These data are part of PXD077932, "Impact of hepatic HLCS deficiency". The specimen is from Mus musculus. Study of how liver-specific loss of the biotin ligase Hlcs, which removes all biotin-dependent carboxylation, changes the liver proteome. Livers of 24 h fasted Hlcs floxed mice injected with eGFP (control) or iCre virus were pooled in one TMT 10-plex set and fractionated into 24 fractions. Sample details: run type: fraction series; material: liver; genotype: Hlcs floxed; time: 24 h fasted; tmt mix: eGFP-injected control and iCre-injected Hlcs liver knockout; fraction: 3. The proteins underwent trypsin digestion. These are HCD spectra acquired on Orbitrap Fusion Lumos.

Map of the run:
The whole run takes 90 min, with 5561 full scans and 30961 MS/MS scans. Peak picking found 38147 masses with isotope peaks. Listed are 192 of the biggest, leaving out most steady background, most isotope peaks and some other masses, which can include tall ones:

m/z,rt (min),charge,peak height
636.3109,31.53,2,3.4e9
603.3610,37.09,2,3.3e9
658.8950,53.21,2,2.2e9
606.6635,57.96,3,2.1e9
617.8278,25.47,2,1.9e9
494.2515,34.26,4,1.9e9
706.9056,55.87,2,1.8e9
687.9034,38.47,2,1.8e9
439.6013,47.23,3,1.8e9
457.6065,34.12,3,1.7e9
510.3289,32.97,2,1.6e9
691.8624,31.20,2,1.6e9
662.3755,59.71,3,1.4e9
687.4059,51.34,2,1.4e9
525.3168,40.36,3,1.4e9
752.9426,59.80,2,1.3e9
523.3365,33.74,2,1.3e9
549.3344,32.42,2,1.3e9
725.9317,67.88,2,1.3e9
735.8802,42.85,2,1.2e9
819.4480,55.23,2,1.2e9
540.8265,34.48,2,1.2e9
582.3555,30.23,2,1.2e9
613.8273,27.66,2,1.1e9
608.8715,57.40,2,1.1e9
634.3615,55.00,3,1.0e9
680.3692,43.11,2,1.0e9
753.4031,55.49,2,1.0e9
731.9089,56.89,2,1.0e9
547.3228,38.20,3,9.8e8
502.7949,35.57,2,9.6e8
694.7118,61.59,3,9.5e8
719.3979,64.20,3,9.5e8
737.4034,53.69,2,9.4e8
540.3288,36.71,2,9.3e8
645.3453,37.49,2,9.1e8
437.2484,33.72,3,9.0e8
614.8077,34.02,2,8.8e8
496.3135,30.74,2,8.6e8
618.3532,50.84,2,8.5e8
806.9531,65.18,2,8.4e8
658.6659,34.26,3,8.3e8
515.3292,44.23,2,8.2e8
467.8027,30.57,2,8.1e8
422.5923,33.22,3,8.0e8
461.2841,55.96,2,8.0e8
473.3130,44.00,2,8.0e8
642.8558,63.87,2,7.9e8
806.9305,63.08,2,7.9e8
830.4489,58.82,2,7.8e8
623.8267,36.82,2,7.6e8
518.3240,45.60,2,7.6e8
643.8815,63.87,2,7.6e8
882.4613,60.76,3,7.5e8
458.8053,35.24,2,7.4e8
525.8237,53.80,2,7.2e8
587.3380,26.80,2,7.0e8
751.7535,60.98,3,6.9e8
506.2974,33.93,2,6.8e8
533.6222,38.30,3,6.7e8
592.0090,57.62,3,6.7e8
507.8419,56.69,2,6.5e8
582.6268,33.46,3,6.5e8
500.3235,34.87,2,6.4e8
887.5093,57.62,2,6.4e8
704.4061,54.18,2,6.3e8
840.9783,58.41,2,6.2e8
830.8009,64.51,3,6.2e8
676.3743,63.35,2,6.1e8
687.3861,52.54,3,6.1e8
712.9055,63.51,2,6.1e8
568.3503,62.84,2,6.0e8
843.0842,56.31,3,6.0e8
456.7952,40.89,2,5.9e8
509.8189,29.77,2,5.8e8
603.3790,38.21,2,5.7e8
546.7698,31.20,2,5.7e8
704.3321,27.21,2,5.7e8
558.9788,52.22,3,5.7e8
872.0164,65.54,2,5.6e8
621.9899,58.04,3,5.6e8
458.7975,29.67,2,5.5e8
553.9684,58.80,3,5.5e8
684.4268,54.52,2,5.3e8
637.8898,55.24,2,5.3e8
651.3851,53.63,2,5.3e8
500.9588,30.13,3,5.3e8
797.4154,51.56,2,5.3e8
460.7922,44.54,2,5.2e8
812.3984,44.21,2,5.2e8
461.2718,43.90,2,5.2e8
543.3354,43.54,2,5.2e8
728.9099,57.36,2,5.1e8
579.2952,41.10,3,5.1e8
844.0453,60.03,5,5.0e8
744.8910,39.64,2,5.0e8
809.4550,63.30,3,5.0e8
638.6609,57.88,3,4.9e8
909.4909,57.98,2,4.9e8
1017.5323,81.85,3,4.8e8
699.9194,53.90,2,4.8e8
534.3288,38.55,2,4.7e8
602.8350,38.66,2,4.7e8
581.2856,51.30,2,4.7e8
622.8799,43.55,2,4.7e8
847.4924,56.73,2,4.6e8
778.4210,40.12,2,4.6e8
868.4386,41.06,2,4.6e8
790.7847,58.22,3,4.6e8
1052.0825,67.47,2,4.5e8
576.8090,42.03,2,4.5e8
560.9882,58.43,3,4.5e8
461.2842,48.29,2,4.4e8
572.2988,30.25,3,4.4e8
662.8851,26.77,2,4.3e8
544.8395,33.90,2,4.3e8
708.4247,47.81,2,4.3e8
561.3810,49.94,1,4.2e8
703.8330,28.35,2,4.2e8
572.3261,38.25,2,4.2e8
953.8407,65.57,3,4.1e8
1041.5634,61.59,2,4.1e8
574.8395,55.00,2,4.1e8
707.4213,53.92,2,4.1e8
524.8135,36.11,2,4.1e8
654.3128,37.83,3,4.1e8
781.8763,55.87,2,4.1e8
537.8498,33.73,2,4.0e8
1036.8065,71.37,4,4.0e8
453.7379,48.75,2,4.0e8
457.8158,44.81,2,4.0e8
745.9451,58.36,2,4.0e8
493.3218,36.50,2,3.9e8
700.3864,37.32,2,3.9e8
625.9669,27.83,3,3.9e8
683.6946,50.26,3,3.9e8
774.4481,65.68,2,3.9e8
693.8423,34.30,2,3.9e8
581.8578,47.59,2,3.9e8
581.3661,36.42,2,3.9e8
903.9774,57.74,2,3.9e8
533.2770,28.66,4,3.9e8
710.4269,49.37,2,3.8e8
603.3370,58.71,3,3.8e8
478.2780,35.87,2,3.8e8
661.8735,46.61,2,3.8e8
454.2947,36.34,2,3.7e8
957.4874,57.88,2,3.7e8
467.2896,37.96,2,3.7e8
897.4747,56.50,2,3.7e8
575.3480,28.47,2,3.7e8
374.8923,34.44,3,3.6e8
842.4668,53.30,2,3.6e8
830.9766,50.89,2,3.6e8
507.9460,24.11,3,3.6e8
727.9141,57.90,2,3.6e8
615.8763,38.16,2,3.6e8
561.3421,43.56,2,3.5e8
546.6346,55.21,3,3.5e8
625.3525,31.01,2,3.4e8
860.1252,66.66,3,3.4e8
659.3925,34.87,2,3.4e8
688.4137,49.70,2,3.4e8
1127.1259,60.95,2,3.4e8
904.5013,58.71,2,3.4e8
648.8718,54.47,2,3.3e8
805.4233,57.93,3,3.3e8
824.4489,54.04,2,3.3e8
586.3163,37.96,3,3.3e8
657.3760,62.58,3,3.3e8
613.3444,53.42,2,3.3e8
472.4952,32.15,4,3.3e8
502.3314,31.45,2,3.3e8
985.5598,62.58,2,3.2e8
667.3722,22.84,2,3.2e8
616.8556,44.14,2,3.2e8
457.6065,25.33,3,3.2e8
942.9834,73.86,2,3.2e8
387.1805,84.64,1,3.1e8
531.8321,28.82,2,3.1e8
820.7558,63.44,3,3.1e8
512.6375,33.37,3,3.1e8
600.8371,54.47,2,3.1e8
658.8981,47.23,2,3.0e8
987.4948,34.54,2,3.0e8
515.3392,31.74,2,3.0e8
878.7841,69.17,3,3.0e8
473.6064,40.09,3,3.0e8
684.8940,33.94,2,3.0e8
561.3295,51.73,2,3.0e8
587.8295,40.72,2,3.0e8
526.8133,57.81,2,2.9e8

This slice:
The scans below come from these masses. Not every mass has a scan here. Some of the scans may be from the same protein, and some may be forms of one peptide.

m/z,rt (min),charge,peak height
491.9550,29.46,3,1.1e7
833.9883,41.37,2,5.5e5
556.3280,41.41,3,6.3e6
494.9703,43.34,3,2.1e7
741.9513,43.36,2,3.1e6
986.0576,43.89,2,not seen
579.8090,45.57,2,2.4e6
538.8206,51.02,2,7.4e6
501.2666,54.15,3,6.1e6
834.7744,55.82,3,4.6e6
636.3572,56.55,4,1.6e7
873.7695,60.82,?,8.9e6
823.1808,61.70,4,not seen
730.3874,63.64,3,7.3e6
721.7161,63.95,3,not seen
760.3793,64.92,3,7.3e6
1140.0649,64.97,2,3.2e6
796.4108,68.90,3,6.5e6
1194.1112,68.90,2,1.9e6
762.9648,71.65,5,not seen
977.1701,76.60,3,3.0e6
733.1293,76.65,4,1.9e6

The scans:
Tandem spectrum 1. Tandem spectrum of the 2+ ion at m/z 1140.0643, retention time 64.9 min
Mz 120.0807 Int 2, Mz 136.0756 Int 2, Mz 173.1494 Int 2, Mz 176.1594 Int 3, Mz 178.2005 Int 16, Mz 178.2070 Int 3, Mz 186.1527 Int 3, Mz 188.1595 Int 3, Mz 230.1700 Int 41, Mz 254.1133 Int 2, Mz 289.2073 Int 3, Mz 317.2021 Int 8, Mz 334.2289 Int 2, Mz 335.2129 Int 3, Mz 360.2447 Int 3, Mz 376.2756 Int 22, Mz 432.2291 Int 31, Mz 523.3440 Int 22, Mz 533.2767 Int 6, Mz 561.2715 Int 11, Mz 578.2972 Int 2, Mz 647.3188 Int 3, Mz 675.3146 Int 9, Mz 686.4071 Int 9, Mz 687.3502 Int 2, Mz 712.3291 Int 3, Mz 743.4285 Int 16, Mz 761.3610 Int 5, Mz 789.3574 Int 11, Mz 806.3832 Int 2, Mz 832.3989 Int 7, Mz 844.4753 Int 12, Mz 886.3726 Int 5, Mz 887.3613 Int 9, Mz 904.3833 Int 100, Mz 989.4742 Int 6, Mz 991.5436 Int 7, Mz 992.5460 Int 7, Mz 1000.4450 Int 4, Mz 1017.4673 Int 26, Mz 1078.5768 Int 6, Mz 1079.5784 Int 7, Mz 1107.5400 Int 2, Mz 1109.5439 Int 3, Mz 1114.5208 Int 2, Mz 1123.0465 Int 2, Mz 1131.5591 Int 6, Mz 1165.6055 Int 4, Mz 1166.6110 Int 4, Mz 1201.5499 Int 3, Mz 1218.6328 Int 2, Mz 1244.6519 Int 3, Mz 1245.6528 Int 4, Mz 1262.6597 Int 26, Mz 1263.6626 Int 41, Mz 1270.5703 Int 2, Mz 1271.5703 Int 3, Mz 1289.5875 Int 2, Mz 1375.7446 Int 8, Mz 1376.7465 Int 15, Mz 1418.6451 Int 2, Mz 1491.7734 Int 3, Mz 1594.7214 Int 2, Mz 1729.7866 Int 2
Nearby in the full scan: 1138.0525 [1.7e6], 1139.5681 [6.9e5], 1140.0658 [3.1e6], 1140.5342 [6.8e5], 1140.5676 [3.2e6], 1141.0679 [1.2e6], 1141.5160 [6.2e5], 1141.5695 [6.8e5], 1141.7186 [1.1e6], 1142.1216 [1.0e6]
Fragment matches:
  376.2756 y1
  523.3440 y2
  686.4071 y3
  743.4285 y4
  844.4753 y5
  991.5436 y6
  1078.5768 y7
  1165.6055 y8
  1262.6597 y9
  1375.7446 y10
  317.2021 b1
  432.2291 b2
  561.2715 b3
  675.3146 b4
  789.3574 b5
  904.3833 b6
  1017.4673 b7
  1114.5208 b8
  1201.5499 b9
  1244.6519 y9-H2O
  886.3726 b6-H2O
  887.3613 b6-NH3
  1000.4450 b7-NH3
  1270.5703 b10-H2O
  289.2073 a1
  533.2767 a3
  647.3188 a4
  761.3610 a5
  989.4742 a7
  1131.5591 precursor-NH3^2+
  120.0807 imm F
  136.0756 imm Y
  230.1700 cleaved tag
  992.5460 y6 isotope
  1166.6110 y8 isotope
  1245.6528 y9-H2O isotope
  1263.6626 y9 isotope
  1271.5703 b10-H2O isotope
Putative peptide: [+229.1629]-SDENNDLPSSFTGYFK[+229.1629]
How sure: high
Source protein: Interferon-inducible GTPase 1 (Iigp1, Q9QZ85)

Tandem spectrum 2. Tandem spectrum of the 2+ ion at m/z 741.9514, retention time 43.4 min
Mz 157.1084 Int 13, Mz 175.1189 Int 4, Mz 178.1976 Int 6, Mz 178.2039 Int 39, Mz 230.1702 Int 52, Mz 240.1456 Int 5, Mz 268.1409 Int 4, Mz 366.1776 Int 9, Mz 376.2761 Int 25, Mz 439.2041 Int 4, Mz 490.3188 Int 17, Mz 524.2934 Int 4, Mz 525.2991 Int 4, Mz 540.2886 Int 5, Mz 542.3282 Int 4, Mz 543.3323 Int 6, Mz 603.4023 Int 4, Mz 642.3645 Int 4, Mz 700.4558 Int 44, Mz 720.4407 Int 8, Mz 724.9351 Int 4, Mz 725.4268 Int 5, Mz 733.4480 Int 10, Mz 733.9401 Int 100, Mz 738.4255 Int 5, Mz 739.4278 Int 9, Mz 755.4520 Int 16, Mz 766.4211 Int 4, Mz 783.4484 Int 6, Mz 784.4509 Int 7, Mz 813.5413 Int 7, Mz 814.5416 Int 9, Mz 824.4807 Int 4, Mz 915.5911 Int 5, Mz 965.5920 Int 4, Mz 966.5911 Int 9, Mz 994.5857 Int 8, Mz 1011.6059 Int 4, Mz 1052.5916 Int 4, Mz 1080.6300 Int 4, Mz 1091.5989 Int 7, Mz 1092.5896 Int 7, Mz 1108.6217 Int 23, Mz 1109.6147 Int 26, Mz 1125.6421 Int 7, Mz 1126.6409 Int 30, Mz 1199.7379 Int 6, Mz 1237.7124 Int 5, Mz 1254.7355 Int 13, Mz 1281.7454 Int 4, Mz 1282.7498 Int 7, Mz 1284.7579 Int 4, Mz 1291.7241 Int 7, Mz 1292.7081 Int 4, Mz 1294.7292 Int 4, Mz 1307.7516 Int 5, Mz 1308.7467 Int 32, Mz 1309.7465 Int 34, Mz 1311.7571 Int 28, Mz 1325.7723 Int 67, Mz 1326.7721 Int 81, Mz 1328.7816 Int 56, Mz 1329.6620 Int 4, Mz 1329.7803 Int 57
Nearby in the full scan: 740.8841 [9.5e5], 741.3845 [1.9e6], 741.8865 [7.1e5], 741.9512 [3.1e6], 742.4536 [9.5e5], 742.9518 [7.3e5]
Fragment matches:
  376.2761 y1
  490.3188 y2
  603.4023 y3
  700.4558 y4
  813.5413 y5
  783.4484 b7
  268.1409 b2-NH3
  439.2041 b4-NH3
  766.4211 b7-NH3
  755.4520 a7
  230.1702 cleaved tag
Putative peptide: RQGNLTLPLNK[+229.1629]
How sure: fairly high
Source protein: NAD kinase 2, mitochondrial (Nadk2, Q8C5H8)

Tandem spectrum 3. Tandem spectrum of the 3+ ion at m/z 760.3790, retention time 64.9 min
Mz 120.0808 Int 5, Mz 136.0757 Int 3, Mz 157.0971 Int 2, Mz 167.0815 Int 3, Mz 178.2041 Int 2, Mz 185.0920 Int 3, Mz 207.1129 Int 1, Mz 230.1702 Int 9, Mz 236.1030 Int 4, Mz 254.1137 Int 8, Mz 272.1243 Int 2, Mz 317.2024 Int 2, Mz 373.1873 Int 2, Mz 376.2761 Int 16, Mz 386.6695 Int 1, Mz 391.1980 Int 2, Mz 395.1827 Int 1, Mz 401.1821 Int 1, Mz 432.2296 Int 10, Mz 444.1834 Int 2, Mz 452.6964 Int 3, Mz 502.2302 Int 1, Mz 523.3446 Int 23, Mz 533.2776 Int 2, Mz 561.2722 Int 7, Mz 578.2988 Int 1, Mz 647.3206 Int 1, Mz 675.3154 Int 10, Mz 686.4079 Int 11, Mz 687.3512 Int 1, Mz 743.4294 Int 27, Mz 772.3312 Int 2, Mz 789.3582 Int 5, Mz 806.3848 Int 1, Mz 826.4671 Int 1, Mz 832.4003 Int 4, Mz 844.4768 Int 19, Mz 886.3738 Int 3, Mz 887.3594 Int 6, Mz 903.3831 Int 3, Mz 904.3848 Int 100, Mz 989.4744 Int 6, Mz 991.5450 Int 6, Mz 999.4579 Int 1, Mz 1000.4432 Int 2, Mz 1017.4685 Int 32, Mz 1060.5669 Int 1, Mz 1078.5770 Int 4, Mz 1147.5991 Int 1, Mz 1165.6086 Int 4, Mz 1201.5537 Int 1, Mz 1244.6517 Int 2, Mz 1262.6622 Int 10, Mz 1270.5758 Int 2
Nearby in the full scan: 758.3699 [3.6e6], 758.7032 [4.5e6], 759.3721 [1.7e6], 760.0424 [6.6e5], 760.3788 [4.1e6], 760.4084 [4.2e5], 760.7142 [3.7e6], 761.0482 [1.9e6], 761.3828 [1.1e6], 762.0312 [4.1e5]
Same neutral mass as scan 1, at another charge and at about the same time. Shared peaks include that scan's y2, y3, y4, y5, y6, y7, y8 and y9.
Fragment matches:
  376.2761 y1
  523.3446 y2
  686.4079 y3
  743.4294 y4
  844.4768 y5
  991.5450 y6
  1078.5770 y7
  1165.6086 y8
  1262.6622 y9
  317.2024 b1
  432.2296 b2
  561.2722 b3
  675.3154 b4
  789.3582 b5
  904.3848 b6
  1017.4685 b7
  1201.5537 b9
  826.4671 y5-H2O
  1060.5669 y7-H2O
  1147.5991 y8-H2O
  1244.6517 y9-H2O
  772.3312 b5-NH3
  886.3738 b6-H2O
  887.3594 b6-NH3
  999.4579 b7-H2O
  1000.4432 b7-NH3
  1270.5758 b10-H2O
  533.2776 a3
  647.3206 a4
  989.4744 a7
  157.0971 internal-PS-CO
  167.0815 internal-PS-H2O
  185.0920 internal-PS
  254.1137 internal-PSS-H2O
  272.1243 internal-PSS
  120.0808 imm F
  136.0757 imm Y
  230.1702 cleaved tag
Putative peptide: [+229.1629]-SDENNDLPSSFTGYFK[+229.1629]
How sure: high
Source protein: Interferon-inducible GTPase 1 (Iigp1, Q9QZ85)

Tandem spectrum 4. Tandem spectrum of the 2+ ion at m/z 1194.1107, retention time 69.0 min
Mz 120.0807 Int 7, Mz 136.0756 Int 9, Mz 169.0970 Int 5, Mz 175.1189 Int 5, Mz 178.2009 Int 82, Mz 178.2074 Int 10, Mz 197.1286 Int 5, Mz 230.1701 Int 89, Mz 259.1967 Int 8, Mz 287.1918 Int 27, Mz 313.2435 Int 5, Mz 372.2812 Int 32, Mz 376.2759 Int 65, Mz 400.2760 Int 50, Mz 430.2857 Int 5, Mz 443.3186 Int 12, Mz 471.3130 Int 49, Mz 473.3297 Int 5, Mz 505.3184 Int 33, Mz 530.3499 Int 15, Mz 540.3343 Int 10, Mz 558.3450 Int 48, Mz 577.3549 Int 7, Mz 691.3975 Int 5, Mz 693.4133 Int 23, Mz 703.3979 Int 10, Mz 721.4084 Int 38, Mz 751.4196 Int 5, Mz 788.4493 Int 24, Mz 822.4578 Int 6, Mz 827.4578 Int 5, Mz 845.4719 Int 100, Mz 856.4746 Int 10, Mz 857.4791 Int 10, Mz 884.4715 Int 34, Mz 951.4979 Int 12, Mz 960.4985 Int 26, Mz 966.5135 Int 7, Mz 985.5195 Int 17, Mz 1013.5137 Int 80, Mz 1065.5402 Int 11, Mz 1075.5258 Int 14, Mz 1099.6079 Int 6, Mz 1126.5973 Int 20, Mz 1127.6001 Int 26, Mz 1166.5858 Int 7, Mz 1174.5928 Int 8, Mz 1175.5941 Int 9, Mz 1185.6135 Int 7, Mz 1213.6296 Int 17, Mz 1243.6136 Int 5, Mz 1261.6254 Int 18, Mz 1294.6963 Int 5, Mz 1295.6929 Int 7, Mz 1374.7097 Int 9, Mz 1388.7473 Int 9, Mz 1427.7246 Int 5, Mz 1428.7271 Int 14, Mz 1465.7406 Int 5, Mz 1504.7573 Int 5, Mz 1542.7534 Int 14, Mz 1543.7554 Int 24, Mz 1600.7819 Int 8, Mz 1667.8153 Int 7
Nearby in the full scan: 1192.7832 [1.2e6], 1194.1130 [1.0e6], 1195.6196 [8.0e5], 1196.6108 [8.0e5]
Fragment matches:
  376.2759 y1
  505.3184 y2
  691.3975 y3
  788.4493 y4
  845.4719 y5
  960.4985 y6
  1075.5258 y7
  1174.5928 y8
  1261.6254 y9
  1374.7097 y10
  287.1918 b1
  400.2760 b2
  471.3130 b3
  558.3450 b4
  721.4084 b5
  884.4715 b6
  1013.5137 b7
  1126.5973 b8
  1213.6296 b9
  1427.7246 b11
  1542.7534 b12
  827.4578 y5-H2O
  1243.6136 y9-H2O
  540.3343 b4-H2O
  703.3979 b5-H2O
  1294.6963 b10-H2O
  259.1967 a1
  372.2812 a2
  443.3186 a3
  530.3499 a4
  693.4133 a5
  856.4746 a6
  985.5195 a7
  136.0756 imm Y
  230.1701 cleaved tag
  857.4791 a6 isotope
  1127.6001 b8 isotope
  1175.5941 y8 isotope
  1295.6929 b10-H2O isotope
  1543.7554 b12 isotope
Putative peptide: [+229.1629]-GLASYYEISVDDGPWEK[+229.1629]
How sure: high
Source protein: NAD kinase 2, mitochondrial (Nadk2, Q8C5H8)

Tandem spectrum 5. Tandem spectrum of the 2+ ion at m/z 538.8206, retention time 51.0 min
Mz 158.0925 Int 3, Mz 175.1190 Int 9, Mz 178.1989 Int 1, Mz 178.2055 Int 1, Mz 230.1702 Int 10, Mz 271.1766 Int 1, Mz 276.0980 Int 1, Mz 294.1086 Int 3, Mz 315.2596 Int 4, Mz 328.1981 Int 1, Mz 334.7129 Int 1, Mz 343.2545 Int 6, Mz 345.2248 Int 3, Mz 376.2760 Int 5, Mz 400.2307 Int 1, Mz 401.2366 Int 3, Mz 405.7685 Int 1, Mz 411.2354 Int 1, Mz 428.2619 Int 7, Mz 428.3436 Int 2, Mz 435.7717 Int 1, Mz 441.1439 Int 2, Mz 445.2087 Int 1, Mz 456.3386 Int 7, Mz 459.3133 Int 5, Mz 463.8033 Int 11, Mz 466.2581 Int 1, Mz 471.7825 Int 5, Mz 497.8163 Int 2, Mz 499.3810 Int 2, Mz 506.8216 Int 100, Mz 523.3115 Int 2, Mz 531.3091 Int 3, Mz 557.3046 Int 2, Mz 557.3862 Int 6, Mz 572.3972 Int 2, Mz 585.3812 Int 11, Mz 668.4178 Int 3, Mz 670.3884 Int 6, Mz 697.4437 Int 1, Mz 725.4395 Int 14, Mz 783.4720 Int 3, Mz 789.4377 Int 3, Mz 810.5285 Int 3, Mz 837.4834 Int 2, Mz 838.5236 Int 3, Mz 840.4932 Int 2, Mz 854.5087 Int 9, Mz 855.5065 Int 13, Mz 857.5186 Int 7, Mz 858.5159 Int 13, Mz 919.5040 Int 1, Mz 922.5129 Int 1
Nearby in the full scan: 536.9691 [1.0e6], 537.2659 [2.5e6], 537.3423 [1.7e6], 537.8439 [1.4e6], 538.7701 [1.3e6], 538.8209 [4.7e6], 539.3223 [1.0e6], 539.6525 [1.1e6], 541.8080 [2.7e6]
Fragment matches:
  175.1190 y1
  345.2248 y3
  343.2545 b1
  456.3386 b2
  585.3812 b3
  789.4377 b5
  158.0925 y1-NH3
  271.1766 y2-NH3
  328.1981 y3-NH3
  428.2619 y4-CH4SO
  557.3046 y5-CH4SO
  670.3884 y6-CH4SO
  668.4178 b4-CH4SO
  725.4395 b5-CH4SO
  838.5236 b6-CH4SO
  315.2596 a1
  428.3436 a2
  557.3862 a3
  506.8216 precursor-CH4SO^2+
  230.1702 cleaved tag
Putative peptide: [+229.1629]-LLEM[+15.9949]GLR
How sure: high
Source protein: Nicotinate phosphoribosyltransferase (Naprt, Q8CC86)

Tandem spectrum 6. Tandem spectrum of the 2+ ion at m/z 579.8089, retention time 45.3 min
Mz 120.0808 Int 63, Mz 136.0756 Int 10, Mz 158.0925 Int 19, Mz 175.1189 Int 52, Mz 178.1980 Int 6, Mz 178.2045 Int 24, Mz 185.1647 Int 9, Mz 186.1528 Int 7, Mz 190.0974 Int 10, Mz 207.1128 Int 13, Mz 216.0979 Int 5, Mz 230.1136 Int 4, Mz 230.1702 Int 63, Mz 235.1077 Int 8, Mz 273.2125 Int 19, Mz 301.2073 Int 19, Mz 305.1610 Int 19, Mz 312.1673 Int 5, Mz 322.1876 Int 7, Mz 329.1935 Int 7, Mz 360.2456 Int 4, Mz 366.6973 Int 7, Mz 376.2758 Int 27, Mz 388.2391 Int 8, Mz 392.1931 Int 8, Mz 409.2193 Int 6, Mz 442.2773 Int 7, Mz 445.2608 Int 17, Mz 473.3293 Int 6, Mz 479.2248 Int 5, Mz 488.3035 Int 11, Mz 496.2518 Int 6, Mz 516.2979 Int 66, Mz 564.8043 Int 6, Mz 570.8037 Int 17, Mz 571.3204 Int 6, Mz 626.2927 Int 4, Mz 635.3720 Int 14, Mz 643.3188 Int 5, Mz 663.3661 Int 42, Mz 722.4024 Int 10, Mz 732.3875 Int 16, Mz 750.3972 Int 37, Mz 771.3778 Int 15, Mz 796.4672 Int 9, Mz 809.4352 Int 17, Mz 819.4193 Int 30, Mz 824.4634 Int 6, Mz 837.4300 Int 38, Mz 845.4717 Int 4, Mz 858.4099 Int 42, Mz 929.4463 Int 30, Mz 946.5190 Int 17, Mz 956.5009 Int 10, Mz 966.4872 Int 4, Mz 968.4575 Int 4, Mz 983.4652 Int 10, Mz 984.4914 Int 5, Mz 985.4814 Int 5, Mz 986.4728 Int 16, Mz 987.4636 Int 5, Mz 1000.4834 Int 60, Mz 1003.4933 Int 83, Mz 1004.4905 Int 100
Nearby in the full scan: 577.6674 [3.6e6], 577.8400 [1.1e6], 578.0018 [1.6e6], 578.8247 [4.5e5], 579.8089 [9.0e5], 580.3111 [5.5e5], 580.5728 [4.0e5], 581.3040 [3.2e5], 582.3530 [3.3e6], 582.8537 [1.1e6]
Fragment matches:
  175.1189 y1
  322.1876 y2
  409.2193 y3
  496.2518 y4
  643.3188 y5
  771.3778 y7
  858.4099 y8
  301.2073 b1
  388.2391 b2
  445.2608 b3
  516.2979 b4
  663.3661 b5
  750.3972 b6
  837.4300 b7
  984.4914 b8
  158.0925 y1-NH3
  305.1610 y2-NH3
  392.1931 y3-NH3
  479.2248 y4-NH3
  626.2927 y5-NH3
  732.3875 b6-H2O
  819.4193 b7-H2O
  966.4872 b8-H2O
  273.2125 a1
  360.2456 a2
  488.3035 a4
  635.3720 a5
  722.4024 a6
  809.4352 a7
  956.5009 a8
  570.8037 precursor-H2O^2+
  207.1128 internal-FS-CO
  216.0979 internal-SGA
  235.1077 internal-FS
  120.0808 imm F
  230.1702 cleaved tag
Putative peptide: [+229.1629]-ASGAFSSFR
How sure: high
Source protein: Galectin-3-binding protein (Lgals3bp, Q07797)

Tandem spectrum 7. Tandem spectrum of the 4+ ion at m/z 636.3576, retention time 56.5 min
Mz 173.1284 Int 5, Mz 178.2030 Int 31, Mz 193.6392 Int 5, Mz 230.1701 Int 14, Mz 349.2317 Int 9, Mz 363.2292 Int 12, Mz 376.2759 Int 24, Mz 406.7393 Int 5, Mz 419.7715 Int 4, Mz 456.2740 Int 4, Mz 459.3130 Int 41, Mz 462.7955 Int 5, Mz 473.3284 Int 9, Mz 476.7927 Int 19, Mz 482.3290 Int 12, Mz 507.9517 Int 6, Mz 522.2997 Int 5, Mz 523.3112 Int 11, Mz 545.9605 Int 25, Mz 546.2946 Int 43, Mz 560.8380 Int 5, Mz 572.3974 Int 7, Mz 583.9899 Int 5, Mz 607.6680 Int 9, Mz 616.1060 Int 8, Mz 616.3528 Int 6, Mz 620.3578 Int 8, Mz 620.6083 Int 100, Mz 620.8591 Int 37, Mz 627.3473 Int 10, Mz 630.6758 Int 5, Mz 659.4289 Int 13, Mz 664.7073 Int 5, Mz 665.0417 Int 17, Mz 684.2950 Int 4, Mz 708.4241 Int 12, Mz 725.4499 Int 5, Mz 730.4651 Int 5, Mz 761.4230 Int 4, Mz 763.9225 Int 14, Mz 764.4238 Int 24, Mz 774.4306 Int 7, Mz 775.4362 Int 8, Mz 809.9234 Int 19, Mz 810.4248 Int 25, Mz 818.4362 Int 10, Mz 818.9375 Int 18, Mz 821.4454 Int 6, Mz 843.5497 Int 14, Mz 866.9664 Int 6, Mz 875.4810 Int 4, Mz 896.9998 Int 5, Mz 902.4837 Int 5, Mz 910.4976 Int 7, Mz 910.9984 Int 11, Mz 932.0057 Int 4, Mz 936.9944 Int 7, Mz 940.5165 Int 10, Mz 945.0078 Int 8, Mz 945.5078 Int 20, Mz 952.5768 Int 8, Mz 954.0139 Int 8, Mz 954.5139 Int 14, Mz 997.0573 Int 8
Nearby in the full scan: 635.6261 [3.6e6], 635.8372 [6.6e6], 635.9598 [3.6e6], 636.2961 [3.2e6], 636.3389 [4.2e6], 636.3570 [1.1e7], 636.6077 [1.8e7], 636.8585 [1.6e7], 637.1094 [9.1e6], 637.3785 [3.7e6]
Fragment matches:
  376.2759 y1
  523.3112 y2
  193.6392 b1^2+
  725.4499 b4
  363.2292 b4^2+
  419.7715 b5^2+
  952.5768 b6
  476.7927 b6^2+
  560.8380 b8^2+
  818.4362 b12^2+
  545.9605 b12^3+
  910.4976 b14^2+
  954.0139 b15^2+
  459.3130 y2-CH4SO
  572.3974 y3-CH4SO
  659.4289 y4-CH4SO
  730.4651 y5-CH4SO
  843.5497 y6-CH4SO
  482.3290 b2-NH3
  708.4241 b4-NH3
  616.3528 b9-H2O^2+
  809.9234 b12-NH3^2+
  945.0078 b15-H2O^2+
  945.5078 b15-NH3^2+
  620.3578 precursor-CH4SO^4+
  684.2950 internal-PAERDD
  230.1701 cleaved tag
  546.2946 b12^3+ isotope
  810.4248 b12-NH3^2+ isotope
  818.9375 b12^2+ isotope
  910.9984 b14^2+ isotope
  954.5139 b15^2+ isotope
Putative peptide: [+229.1629]-RLPELNPAERDDLASIM[+15.9949]K[+229.1629]
How sure: high
Source protein: Galactose-1-phosphate uridylyltransferase (Galt, Q03249)

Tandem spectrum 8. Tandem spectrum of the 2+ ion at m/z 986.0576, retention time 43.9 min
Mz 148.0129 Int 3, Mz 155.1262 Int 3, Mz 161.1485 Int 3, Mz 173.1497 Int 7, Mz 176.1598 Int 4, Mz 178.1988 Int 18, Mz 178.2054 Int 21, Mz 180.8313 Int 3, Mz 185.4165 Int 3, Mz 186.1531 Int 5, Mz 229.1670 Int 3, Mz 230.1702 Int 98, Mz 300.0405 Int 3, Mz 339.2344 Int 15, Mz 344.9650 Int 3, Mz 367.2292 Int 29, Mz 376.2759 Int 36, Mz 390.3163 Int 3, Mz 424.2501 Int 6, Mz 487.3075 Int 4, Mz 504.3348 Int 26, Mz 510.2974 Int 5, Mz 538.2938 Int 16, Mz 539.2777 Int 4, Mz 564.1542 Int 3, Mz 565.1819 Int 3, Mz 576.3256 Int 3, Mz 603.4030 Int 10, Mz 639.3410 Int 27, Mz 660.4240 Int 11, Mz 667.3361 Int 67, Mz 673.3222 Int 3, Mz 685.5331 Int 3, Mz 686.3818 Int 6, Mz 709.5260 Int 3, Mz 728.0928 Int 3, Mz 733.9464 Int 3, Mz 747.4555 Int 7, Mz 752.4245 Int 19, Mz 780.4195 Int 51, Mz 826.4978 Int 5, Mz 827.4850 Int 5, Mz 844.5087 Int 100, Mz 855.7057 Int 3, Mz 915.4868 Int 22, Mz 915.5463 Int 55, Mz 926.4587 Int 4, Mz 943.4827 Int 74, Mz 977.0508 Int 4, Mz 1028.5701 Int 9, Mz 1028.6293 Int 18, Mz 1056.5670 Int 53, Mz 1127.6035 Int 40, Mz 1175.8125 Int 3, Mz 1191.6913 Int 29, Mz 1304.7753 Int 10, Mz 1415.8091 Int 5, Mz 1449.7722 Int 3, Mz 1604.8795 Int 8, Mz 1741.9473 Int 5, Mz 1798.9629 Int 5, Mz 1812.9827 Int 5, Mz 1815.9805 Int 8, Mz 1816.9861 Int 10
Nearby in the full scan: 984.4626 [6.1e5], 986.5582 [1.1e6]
Fragment matches:
  376.2759 y1
  504.3348 y2
  603.4030 y3
  660.4240 y4
  747.4555 y5
  844.5087 y6
  915.5463 y7
  1028.6293 y8
  1191.6913 y9
  1304.7753 y10
  1604.8795 y13
  367.2292 b1
  424.2501 b2
  538.2938 b3
  667.3361 b4
  780.4195 b5
  943.4827 b6
  1056.5670 b7
  1127.6035 b8
  487.3075 y2-NH3
  826.4978 y6-H2O
  827.4850 y6-NH3
  1415.8091 y11-H2O
  926.4587 b6-NH3
  1449.7722 b12-H2O
  339.2344 a1
  510.2974 a3
  639.3410 a4
  752.4245 a5
  915.4868 a6
  1028.5701 a7
  977.0508 precursor-H2O^2+
  230.1702 cleaved tag
Putative peptide: [+229.1629]-HGNEIYIAPSGVQK[+229.1629]
How sure: high
Source protein: Methylthioribulose-1-phosphate dehydratase (Apip, Q9WVQ5)

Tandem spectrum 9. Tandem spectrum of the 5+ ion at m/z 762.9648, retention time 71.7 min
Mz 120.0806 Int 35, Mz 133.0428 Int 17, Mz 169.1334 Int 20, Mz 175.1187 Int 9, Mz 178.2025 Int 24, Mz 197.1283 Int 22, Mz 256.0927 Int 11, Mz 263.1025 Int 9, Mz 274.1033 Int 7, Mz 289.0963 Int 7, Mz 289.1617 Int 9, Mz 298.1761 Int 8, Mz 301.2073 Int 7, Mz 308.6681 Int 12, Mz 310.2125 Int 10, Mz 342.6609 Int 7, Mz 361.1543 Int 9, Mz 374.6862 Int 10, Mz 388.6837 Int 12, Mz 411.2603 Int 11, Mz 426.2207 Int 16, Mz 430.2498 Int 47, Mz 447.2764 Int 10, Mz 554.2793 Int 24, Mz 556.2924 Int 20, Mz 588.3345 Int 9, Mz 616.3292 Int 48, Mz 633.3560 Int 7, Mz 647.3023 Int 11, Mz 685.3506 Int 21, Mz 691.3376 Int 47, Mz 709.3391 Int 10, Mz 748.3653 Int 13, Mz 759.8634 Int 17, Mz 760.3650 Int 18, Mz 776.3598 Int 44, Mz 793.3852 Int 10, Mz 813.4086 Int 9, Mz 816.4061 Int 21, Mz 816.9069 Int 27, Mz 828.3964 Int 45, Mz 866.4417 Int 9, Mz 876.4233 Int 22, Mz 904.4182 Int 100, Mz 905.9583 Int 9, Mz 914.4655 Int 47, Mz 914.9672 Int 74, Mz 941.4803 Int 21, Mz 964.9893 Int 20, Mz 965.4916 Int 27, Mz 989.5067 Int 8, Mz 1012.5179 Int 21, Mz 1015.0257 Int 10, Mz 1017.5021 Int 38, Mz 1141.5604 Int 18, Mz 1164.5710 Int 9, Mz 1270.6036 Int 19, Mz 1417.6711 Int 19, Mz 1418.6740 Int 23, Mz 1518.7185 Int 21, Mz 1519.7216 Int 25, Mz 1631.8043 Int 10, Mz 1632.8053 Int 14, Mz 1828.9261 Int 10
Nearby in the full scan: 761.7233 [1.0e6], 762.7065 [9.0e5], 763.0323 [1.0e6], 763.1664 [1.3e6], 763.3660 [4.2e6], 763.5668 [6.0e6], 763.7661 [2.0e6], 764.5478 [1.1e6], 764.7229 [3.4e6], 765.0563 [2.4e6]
Fragment matches:
  175.1187 y1
  289.1617 y2
  426.2207 y3
  554.2793 y4
  691.3376 y5
  828.3964 y6
  941.4803 y7
  1012.5179 y8
  1141.5604 y9
  1270.6036 y10
  1417.6711 y11
  709.3391 y11^2+
  1518.7185 y12
  759.8634 y12^2+
  1631.8043 y13
  816.4061 y13^2+
  914.4655 y15^2+
  964.9893 y16^2+
  301.2073 b1
  430.2498 b2
  616.3292 b3
  776.3598 b4
  904.4182 b5
  1017.5021 b6
  1164.5710 b7
  905.9583 y15-NH3^2+
  588.3345 a3
  748.3653 a4
  876.4233 a5
  989.5067 a6
  169.1334 internal-PV-CO
  197.1283 internal-PV
  256.0927 internal-DGT-H2O
  263.1025 internal-FD
  274.1033 internal-DGT
  289.0963 internal-C[+57.0215]Q
  298.1761 internal-VTP
  310.2125 internal-PVL
  361.1543 internal-C[+57.0215]VT
  411.2603 internal-TPVL
  120.0806 imm F
  133.0428 imm C(cam)
  760.3650 y12^2+ isotope
  816.9069 y13^2+ isotope
  914.9672 y15^2+ isotope
  965.4916 y16^2+ isotope
  1418.6740 y11 isotope
  1519.7216 y12 isotope
  1632.8053 y13 isotope
Putative peptide: [+229.1629]-AEWC[+57.0215]QIFDGTDAC[+57.0215]VTPVLTFEEALHHQHNR
How sure: high
Source protein: Alpha-methylacyl-CoA racemase (Amacr, O09174)

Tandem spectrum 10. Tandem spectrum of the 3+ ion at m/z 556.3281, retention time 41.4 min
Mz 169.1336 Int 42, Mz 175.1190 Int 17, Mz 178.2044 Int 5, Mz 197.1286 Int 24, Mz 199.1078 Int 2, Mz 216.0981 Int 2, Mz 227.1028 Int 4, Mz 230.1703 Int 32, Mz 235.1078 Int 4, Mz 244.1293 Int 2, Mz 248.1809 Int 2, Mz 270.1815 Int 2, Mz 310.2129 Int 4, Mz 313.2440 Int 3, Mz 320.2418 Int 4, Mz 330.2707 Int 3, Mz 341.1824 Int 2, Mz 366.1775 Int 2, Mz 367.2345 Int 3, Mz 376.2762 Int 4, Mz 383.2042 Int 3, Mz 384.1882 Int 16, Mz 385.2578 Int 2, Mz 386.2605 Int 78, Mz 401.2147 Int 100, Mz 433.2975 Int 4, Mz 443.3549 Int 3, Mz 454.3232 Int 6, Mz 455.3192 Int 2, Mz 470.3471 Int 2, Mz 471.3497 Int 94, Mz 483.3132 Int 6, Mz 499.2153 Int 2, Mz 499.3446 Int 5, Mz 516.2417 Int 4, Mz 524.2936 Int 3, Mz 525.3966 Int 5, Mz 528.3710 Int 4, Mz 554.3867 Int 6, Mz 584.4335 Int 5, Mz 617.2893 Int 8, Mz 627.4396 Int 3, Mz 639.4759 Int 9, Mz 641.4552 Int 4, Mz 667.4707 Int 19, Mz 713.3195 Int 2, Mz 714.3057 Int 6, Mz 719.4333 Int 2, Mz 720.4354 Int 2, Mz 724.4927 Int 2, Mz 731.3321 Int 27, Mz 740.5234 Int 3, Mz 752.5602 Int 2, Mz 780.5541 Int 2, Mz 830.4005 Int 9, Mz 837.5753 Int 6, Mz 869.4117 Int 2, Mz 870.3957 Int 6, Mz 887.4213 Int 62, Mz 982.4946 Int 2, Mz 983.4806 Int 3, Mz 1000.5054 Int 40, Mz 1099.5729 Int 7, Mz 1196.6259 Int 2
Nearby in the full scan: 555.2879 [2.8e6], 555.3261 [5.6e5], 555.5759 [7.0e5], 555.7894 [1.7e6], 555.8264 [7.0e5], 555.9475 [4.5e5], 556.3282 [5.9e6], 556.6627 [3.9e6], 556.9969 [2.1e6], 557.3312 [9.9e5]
Fragment matches:
  175.1190 y1
  401.2147 y3
  516.2417 y4
  617.2893 y5
  731.3321 y6
  830.4005 y7
  887.4213 y8
  1000.5054 y9
  1099.5729 y10
  1196.6259 y11
  471.3497 b2
  667.4707 b4
  780.5541 b5
  837.5753 b6
  383.2042 y3-H2O
  384.1882 y3-NH3
  499.2153 y4-NH3
  713.3195 y6-H2O
  714.3057 y6-NH3
  869.4117 y8-H2O
  870.3957 y8-NH3
  982.4946 y9-H2O
  983.4806 y9-NH3
  454.3232 b2-NH3
  443.3549 a2
  639.4759 a4
  752.5602 a5
  169.1336 internal-PV-CO
  197.1286 internal-PV
  199.1078 internal-PE-CO
  216.0981 internal-NT
  227.1028 internal-PE
  270.1815 internal-VIG
  310.2129 internal-PVI
  367.2345 internal-PVIG
  455.3192 internal-K[+229.1629]P
  554.3867 internal-K[+229.1629]PV
  230.1703 cleaved tag
Putative peptide: LK[+229.1629]PVIGVNTDPER
How sure: high
Source protein: NAD kinase 2, mitochondrial (Nadk2, Q8C5H8)

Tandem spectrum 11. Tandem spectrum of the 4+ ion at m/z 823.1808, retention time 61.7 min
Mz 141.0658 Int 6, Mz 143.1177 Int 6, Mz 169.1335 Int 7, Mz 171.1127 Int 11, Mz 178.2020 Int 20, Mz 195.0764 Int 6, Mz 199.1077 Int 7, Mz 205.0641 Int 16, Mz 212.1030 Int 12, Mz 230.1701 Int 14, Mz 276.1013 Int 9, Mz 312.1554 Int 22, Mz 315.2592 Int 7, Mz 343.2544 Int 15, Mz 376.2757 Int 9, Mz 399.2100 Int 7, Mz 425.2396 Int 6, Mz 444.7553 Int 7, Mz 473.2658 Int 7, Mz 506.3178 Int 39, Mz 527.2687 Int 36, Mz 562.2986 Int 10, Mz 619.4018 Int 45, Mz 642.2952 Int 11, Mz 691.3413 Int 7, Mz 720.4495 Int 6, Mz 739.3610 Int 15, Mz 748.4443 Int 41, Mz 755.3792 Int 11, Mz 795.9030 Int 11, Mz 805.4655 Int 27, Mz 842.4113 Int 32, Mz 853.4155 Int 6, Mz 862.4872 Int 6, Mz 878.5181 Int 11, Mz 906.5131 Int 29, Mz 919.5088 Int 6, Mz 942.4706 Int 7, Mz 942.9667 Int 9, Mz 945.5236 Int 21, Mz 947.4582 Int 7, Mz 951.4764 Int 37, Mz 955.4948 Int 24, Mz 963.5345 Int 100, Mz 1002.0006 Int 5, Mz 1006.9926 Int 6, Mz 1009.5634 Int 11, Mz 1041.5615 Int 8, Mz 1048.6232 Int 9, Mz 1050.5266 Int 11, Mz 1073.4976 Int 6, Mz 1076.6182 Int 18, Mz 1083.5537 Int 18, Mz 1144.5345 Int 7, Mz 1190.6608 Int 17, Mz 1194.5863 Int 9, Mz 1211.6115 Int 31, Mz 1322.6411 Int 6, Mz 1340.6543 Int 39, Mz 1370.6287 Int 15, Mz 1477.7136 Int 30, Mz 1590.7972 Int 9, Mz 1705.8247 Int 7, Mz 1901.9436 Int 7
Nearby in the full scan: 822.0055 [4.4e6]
Fragment matches:
  399.2100 y3
  527.2687 y4
  642.2952 y5
  755.3792 y6
  842.4113 y7
  955.4948 y8
  1083.5537 y9
  1211.6115 y10
  1340.6543 y11
  1477.7136 y12
  739.3610 y12^2+
  1590.7972 y13
  795.9030 y13^2+
  1705.8247 y14
  853.4155 y14^2+
  1901.9436 y16
  951.4764 y16^2+
  1002.0006 y17^2+
  1050.5266 y18^2+
  343.2544 b1
  506.3178 b2
  619.4018 b3
  748.4443 b4
  805.4655 b5
  906.5131 b6
  963.5345 b7
  1076.6182 b8
  1190.6608 b9
  1194.5863 y10-NH3
  1322.6411 y11-H2O
  942.4706 y16-H2O^2+
  942.9667 y16-NH3^2+
  945.5236 b7-H2O
  315.2592 a1
  720.4495 a4
  878.5181 a6
  1048.6232 a8
  143.1177 internal-GI-CO
  171.1127 internal-GI
  199.1077 internal-PT
  212.1030 internal-NP
  312.1554 internal-PVD
  425.2396 internal-PVDL
  562.2986 internal-PVDLH
  691.3413 internal-PVDLHE
  230.1701 cleaved tag
Putative peptide: [+229.1629]-LYLEGTGINPTPVDLHEQQLSLN[+0.9840]QHSR
How sure: high
Source protein: NAD kinase 2, mitochondrial (Nadk2, Q8C5H8)

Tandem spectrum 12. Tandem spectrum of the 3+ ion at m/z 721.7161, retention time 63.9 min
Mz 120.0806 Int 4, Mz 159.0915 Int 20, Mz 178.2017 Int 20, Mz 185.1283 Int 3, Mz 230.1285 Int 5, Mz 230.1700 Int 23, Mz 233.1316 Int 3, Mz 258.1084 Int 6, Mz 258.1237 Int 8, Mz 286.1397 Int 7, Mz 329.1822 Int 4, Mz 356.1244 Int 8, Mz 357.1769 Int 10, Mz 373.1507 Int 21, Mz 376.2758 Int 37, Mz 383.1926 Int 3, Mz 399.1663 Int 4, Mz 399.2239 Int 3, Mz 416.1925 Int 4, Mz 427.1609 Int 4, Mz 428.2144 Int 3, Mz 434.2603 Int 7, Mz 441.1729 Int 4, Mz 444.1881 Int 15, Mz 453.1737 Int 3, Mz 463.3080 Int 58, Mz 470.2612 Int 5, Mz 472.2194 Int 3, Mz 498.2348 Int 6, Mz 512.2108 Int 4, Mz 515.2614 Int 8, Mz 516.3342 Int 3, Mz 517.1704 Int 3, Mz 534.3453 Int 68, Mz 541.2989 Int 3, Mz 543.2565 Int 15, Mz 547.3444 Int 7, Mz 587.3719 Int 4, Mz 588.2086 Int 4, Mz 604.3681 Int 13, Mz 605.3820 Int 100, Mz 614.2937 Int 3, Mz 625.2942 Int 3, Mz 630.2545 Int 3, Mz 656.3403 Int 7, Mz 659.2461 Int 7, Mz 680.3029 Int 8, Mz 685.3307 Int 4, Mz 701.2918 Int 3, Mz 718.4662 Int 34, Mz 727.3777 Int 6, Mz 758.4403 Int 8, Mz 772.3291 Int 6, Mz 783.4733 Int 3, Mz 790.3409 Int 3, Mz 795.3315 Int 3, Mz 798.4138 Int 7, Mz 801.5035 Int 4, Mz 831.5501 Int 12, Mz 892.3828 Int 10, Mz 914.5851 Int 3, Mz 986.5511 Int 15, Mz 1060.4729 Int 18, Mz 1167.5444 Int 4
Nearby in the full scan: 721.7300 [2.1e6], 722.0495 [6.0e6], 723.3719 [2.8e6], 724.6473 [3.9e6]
Fragment matches:
  376.2758 y1
  463.3080 y2
  534.3453 y3
  605.3820 y4
  718.4662 y5
  831.5501 y6
  258.1237 b2
  373.1507 b3
  444.1881 b4
  543.2565 b5
  656.3403 b6
  727.3777 b7
  798.4138 b8
  516.3342 y3-H2O
  587.3719 y4-H2O
  914.5851 y7-CH4SO
  1167.5444 b13-H2O
  230.1285 a2
  416.1925 a4
  515.2614 a5
  185.1283 internal-IA
  258.1084 internal-ADA
  286.1397 internal-DAV
  357.1769 internal-ADAV
  399.2239 internal-DAVI
  159.0915 imm W
  230.1700 cleaved tag
Putative peptide: WADAVIAAGGDGTM[+15.9949]LLAASK[+229.1629]
How sure: high
Source protein: NAD kinase 2, mitochondrial (Nadk2, Q8C5H8)

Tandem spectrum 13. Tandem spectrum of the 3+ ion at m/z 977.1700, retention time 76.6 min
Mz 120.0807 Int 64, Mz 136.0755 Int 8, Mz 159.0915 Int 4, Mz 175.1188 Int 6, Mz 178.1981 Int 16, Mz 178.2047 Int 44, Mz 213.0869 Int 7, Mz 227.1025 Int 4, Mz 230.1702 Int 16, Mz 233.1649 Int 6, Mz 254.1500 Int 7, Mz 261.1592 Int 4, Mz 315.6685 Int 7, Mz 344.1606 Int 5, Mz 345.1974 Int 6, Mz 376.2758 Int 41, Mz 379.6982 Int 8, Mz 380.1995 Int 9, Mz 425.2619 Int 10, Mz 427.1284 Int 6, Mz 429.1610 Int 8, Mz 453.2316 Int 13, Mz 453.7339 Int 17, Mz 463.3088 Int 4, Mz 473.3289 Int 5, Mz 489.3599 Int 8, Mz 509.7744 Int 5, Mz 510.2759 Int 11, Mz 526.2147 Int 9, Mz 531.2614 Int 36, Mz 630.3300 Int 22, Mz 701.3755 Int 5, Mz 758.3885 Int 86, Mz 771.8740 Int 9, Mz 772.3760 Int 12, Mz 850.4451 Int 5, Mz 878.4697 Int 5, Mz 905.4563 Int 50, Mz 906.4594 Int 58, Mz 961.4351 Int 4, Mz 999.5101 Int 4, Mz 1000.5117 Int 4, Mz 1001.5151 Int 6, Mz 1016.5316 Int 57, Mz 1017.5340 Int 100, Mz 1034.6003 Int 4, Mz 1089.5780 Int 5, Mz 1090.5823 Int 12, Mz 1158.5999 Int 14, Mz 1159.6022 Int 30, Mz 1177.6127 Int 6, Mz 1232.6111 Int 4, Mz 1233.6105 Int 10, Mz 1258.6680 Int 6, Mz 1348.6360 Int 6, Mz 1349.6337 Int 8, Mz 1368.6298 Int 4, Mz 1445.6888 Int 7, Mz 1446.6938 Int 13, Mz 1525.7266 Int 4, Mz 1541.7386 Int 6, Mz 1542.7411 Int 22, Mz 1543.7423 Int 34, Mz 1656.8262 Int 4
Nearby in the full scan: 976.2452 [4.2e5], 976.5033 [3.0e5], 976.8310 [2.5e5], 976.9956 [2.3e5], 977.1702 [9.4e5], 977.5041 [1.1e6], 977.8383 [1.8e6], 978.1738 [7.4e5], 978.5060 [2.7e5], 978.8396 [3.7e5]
Fragment matches:
  175.1188 y1
  425.2619 y3
  701.3755 y5
  1016.5316 y8
  1232.6111 y10
  1541.7386 y13
  345.1974 b1
  531.2614 b3
  630.3300 b4
  758.3885 b5
  905.4563 b6
  1089.5780 b8
  999.5101 y8-NH3
  1001.5151 b7-NH3
  1158.5999 b9-H2O
  213.0869 internal-PD
  233.1649 internal-FL-CO
  261.1592 internal-FL
  429.1610 internal-PDTD
  526.2147 internal-PPDTD
  120.0807 imm F
  230.1702 cleaved tag
  906.4594 b6 isotope
  1000.5117 y8-NH3 isotope
Putative peptide: [+229.1629]-DADVQFLASVLPPDTDPAFFEHLR
How sure: high
Source protein: Nicotinate phosphoribosyltransferase (Naprt, Q8CC86)

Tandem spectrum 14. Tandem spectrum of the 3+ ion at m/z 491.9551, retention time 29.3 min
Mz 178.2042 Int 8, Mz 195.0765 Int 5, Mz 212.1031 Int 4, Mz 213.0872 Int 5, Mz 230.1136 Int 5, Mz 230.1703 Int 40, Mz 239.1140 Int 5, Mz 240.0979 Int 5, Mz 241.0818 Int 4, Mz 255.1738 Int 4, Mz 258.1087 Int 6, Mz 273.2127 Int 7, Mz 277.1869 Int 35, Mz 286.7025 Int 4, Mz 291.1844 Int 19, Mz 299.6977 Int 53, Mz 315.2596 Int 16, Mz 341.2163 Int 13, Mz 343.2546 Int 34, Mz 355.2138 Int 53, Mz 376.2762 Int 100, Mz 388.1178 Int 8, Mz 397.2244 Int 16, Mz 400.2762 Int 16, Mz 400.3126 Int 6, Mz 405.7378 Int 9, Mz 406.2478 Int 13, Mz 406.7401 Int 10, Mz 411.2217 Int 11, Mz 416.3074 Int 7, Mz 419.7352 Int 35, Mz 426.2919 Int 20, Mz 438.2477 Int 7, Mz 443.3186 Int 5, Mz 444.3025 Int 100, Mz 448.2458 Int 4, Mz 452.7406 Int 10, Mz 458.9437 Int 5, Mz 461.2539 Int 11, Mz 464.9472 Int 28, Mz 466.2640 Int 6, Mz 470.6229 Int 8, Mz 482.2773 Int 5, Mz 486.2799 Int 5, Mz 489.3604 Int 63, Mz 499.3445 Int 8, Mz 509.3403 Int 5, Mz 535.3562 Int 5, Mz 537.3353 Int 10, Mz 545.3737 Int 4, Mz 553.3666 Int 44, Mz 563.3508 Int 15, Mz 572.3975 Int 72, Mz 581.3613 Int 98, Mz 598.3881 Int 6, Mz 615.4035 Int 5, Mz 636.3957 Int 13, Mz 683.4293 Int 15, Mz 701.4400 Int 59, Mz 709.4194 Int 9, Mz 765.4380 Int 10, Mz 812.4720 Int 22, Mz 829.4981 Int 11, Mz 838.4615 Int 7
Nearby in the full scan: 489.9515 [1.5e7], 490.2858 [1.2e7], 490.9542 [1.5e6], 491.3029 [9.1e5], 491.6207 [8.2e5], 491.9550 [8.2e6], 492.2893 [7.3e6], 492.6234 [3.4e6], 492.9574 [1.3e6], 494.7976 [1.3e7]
Fragment matches:
  376.2762 y1
  489.3604 y2
  636.3957 y3
  765.4380 y4
  343.2546 b1
  444.3025 b2
  581.3613 b3
  291.1844 b3^2+
  709.4194 b4
  355.2138 b4^2+
  838.4615 b5
  419.7352 b5^2+
  572.3975 y3-CH4SO
  701.4400 y4-CH4SO
  829.4981 y5-CH4SO
  438.2477 y5-H2O^2+
  426.2919 b2-H2O
  563.3508 b3-H2O
  411.2217 b5-NH3^2+
  315.2596 a1
  416.3074 a2
  553.3666 a3
  470.6229 precursor-CH4SO^3+
  486.2799 precursor-NH3^3+
  230.1136 internal-QE-CO
  239.1140 internal-TH
  240.0979 internal-QE-H2O
  258.1087 internal-QE
  230.1703 cleaved tag
Putative peptide: [+229.1629]-ITHQEM[+15.9949]IK[+229.1629]
How sure: high
Source protein: Methylthioribulose-1-phosphate dehydratase (Apip, Q9WVQ5)

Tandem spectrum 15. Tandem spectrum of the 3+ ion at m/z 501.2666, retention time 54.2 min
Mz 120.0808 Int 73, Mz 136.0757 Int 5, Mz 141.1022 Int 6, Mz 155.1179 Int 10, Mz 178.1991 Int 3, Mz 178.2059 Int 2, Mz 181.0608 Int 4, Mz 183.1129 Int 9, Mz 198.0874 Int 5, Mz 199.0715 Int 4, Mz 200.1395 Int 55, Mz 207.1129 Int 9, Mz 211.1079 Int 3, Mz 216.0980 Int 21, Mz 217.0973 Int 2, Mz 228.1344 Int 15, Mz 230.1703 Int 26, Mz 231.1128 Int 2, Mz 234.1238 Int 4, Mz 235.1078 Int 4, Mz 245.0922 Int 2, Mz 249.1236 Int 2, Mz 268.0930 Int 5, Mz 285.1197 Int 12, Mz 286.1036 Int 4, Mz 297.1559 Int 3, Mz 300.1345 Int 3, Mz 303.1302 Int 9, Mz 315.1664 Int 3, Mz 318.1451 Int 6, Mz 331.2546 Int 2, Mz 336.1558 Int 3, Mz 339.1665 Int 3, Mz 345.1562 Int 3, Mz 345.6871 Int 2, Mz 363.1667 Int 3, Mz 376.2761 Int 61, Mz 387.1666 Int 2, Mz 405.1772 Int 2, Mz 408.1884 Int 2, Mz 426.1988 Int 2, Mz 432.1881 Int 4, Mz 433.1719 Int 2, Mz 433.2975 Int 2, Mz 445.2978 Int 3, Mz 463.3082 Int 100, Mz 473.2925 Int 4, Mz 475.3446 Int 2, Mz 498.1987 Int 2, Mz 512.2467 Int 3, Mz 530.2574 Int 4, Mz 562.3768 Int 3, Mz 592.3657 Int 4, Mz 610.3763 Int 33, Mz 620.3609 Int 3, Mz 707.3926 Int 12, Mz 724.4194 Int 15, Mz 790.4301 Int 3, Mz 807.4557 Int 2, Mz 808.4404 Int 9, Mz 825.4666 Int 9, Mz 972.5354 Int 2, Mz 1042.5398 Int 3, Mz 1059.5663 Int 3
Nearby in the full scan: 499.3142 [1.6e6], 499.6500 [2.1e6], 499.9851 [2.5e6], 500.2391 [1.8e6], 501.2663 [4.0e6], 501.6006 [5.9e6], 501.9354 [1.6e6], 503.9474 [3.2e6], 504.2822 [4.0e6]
Fragment matches:
  376.2761 y1
  463.3082 y2
  610.3763 y3
  724.4194 y4
  825.4666 y5
  972.5354 y6
  1059.5663 y7
  228.1344 b2
  315.1664 b3
  530.2574 b5
  445.2978 y2-H2O
  592.3657 y3-H2O
  707.3926 y4-NH3
  807.4557 y5-H2O
  808.4404 y5-NH3
  1042.5398 y7-NH3
  211.1079 b2-NH3
  297.1559 b3-H2O
  426.1988 b4-NH3
  512.2467 b5-H2O
  200.1395 a2
  198.0874 internal-SQ-H2O
  207.1129 internal-SF-CO
  216.0980 internal-SQ
  217.0973 internal-SF-H2O
  231.1128 internal-FT-H2O
  235.1078 internal-SF
  249.1236 internal-FT
  285.1197 internal-SQS-H2O
  303.1302 internal-SQS
  318.1451 internal-SFT-H2O
  336.1558 internal-SFT
  345.1562 internal-QSF-H2O
  363.1667 internal-QSF
  120.0808 imm F
  230.1703 cleaved tag
Putative peptide: NISQSFTNFSK[+229.1629]
How sure: high
Source protein: Cytochrome P450 2C29 (Cyp2c29, Q64458)

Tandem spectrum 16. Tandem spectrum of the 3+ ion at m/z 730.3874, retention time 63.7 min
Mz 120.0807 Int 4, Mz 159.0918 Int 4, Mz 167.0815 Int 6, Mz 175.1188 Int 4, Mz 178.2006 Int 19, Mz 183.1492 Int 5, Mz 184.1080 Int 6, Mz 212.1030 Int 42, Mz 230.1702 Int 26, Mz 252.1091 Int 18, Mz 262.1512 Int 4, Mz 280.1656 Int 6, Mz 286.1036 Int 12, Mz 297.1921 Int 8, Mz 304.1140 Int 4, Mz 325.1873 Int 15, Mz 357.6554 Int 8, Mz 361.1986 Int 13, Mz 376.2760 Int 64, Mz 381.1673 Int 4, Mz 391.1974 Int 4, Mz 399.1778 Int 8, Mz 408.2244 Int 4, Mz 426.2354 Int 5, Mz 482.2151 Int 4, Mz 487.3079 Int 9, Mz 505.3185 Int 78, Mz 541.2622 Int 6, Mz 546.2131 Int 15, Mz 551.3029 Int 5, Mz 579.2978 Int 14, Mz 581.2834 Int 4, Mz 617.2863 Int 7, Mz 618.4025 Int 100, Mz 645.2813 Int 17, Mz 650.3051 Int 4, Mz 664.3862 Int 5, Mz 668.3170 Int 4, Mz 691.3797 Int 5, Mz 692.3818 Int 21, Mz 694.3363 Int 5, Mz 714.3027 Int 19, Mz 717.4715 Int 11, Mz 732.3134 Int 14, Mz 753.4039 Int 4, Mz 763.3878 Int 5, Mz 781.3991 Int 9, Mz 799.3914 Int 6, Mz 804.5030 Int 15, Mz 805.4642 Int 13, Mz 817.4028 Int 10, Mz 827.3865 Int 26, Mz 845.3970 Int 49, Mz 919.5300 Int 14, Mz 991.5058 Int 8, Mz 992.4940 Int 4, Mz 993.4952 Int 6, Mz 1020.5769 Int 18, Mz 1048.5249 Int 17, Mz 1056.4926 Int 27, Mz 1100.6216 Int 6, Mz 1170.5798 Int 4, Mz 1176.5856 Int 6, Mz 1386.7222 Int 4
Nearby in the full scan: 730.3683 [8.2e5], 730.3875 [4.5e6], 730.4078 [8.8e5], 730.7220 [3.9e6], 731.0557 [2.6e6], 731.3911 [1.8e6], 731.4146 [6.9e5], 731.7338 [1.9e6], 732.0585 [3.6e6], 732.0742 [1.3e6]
Fragment matches:
  376.2760 y1
  505.3185 y2
  618.4025 y3
  717.4715 y4
  804.5030 y5
  919.5300 y6
  1020.5769 y7
  252.1091 b2
  399.1778 b3
  546.2131 b4
  645.2813 b5
  732.3134 b6
  845.3970 b7
  1056.4926 b9
  487.3079 y2-H2O
  381.1673 b3-H2O
  482.2151 b4-CH4SO
  581.2834 b5-CH4SO
  668.3170 b6-CH4SO
  714.3027 b6-H2O
  357.6554 b6-H2O^2+
  781.3991 b7-CH4SO
  827.3865 b7-H2O
  992.4940 b9-CH4SO
  617.2863 a5
  817.4028 a7
  184.1080 internal-PN-CO
  212.1030 internal-PN
  286.1036 internal-TDS-H2O
  304.1140 internal-TDS
  325.1873 internal-LPN
  426.2354 internal-PNIT
  541.2622 internal-PNITD
  120.0807 imm F
  230.1702 cleaved tag
Putative peptide: HNFM[+15.9949]VSLPNITDSVIEK[+229.1629]
How sure: high
Source protein: Interferon-inducible GTPase 1 (Iigp1, Q9QZ85)

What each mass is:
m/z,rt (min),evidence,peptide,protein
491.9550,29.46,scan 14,[+229.1629]-ITHQEM[+15.9949]IK[+229.1629],Apip
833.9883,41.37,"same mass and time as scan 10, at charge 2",LK[+229.1629]PVIGVNTDPER,Nadk2
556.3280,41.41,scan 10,LK[+229.1629]PVIGVNTDPER,Nadk2
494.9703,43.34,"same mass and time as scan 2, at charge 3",RQGNLTLPLNK[+229.1629],Nadk2
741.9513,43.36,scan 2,RQGNLTLPLNK[+229.1629],Nadk2
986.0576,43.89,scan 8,[+229.1629]-HGNEIYIAPSGVQK[+229.1629],Apip
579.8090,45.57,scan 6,[+229.1629]-ASGAFSSFR,Lgals3bp
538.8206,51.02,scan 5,[+229.1629]-LLEM[+15.9949]GLR,Naprt
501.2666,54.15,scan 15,NISQSFTNFSK[+229.1629],Cyp2c29
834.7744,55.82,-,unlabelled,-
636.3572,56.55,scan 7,[+229.1629]-RLPELNPAERDDLASIM[+15.9949]K[+229.1629],Galt
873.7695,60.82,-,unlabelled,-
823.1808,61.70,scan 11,[+229.1629]-LYLEGTGINPTPVDLHEQQLSLN[+0.9840]QHSR,Nadk2
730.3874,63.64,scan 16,HNFM[+15.9949]VSLPNITDSVIEK[+229.1629],Iigp1
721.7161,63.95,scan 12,WADAVIAAGGDGTM[+15.9949]LLAASK[+229.1629],Nadk2
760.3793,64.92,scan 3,[+229.1629]-SDENNDLPSSFTGYFK[+229.1629],Iigp1
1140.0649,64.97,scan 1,[+229.1629]-SDENNDLPSSFTGYFK[+229.1629],Iigp1
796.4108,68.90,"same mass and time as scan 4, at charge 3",[+229.1629]-GLASYYEISVDDGPWEK[+229.1629],Nadk2
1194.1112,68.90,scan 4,[+229.1629]-GLASYYEISVDDGPWEK[+229.1629],Nadk2
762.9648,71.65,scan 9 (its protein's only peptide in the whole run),[+229.1629]-AEWC[+57.0215]QIFDGTDAC[+57.0215]VTPVLTFEEALHHQHNR,Amacr (rests on one peptide)
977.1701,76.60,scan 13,[+229.1629]-DADVQFLASVLPPDTDPAFFEHLR,Naprt
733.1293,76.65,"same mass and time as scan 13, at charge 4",[+229.1629]-DADVQFLASVLPPDTDPAFFEHLR,Naprt

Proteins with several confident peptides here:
- Scans 1, 3 and 16: 2 peptides of Interferon-inducible GTPase 1 (Iigp1, Q9QZ85). These scans cover residues 10-25 and 257-273 of its 413 residues.
- Scans 2, 4, 10, 11 and 12: 5 peptides of NAD kinase 2, mitochondrial (Nadk2, Q8C5H8). These scans cover residues 139-158, 163-175, 212-238, 296-312 and 350-360 of its 452 residues.
- Scans 5 and 13: 2 peptides of Nicotinate phosphoribosyltransferase (Naprt, Q8CC86). These scans cover residues 74-97 and 165-171 of its 538 residues.
- Scans 8 and 14: 2 peptides of Methylthioribulose-1-phosphate dehydratase (Apip, Q9WVQ5). These scans cover residues 51-64 and 134-141 of its 241 residues.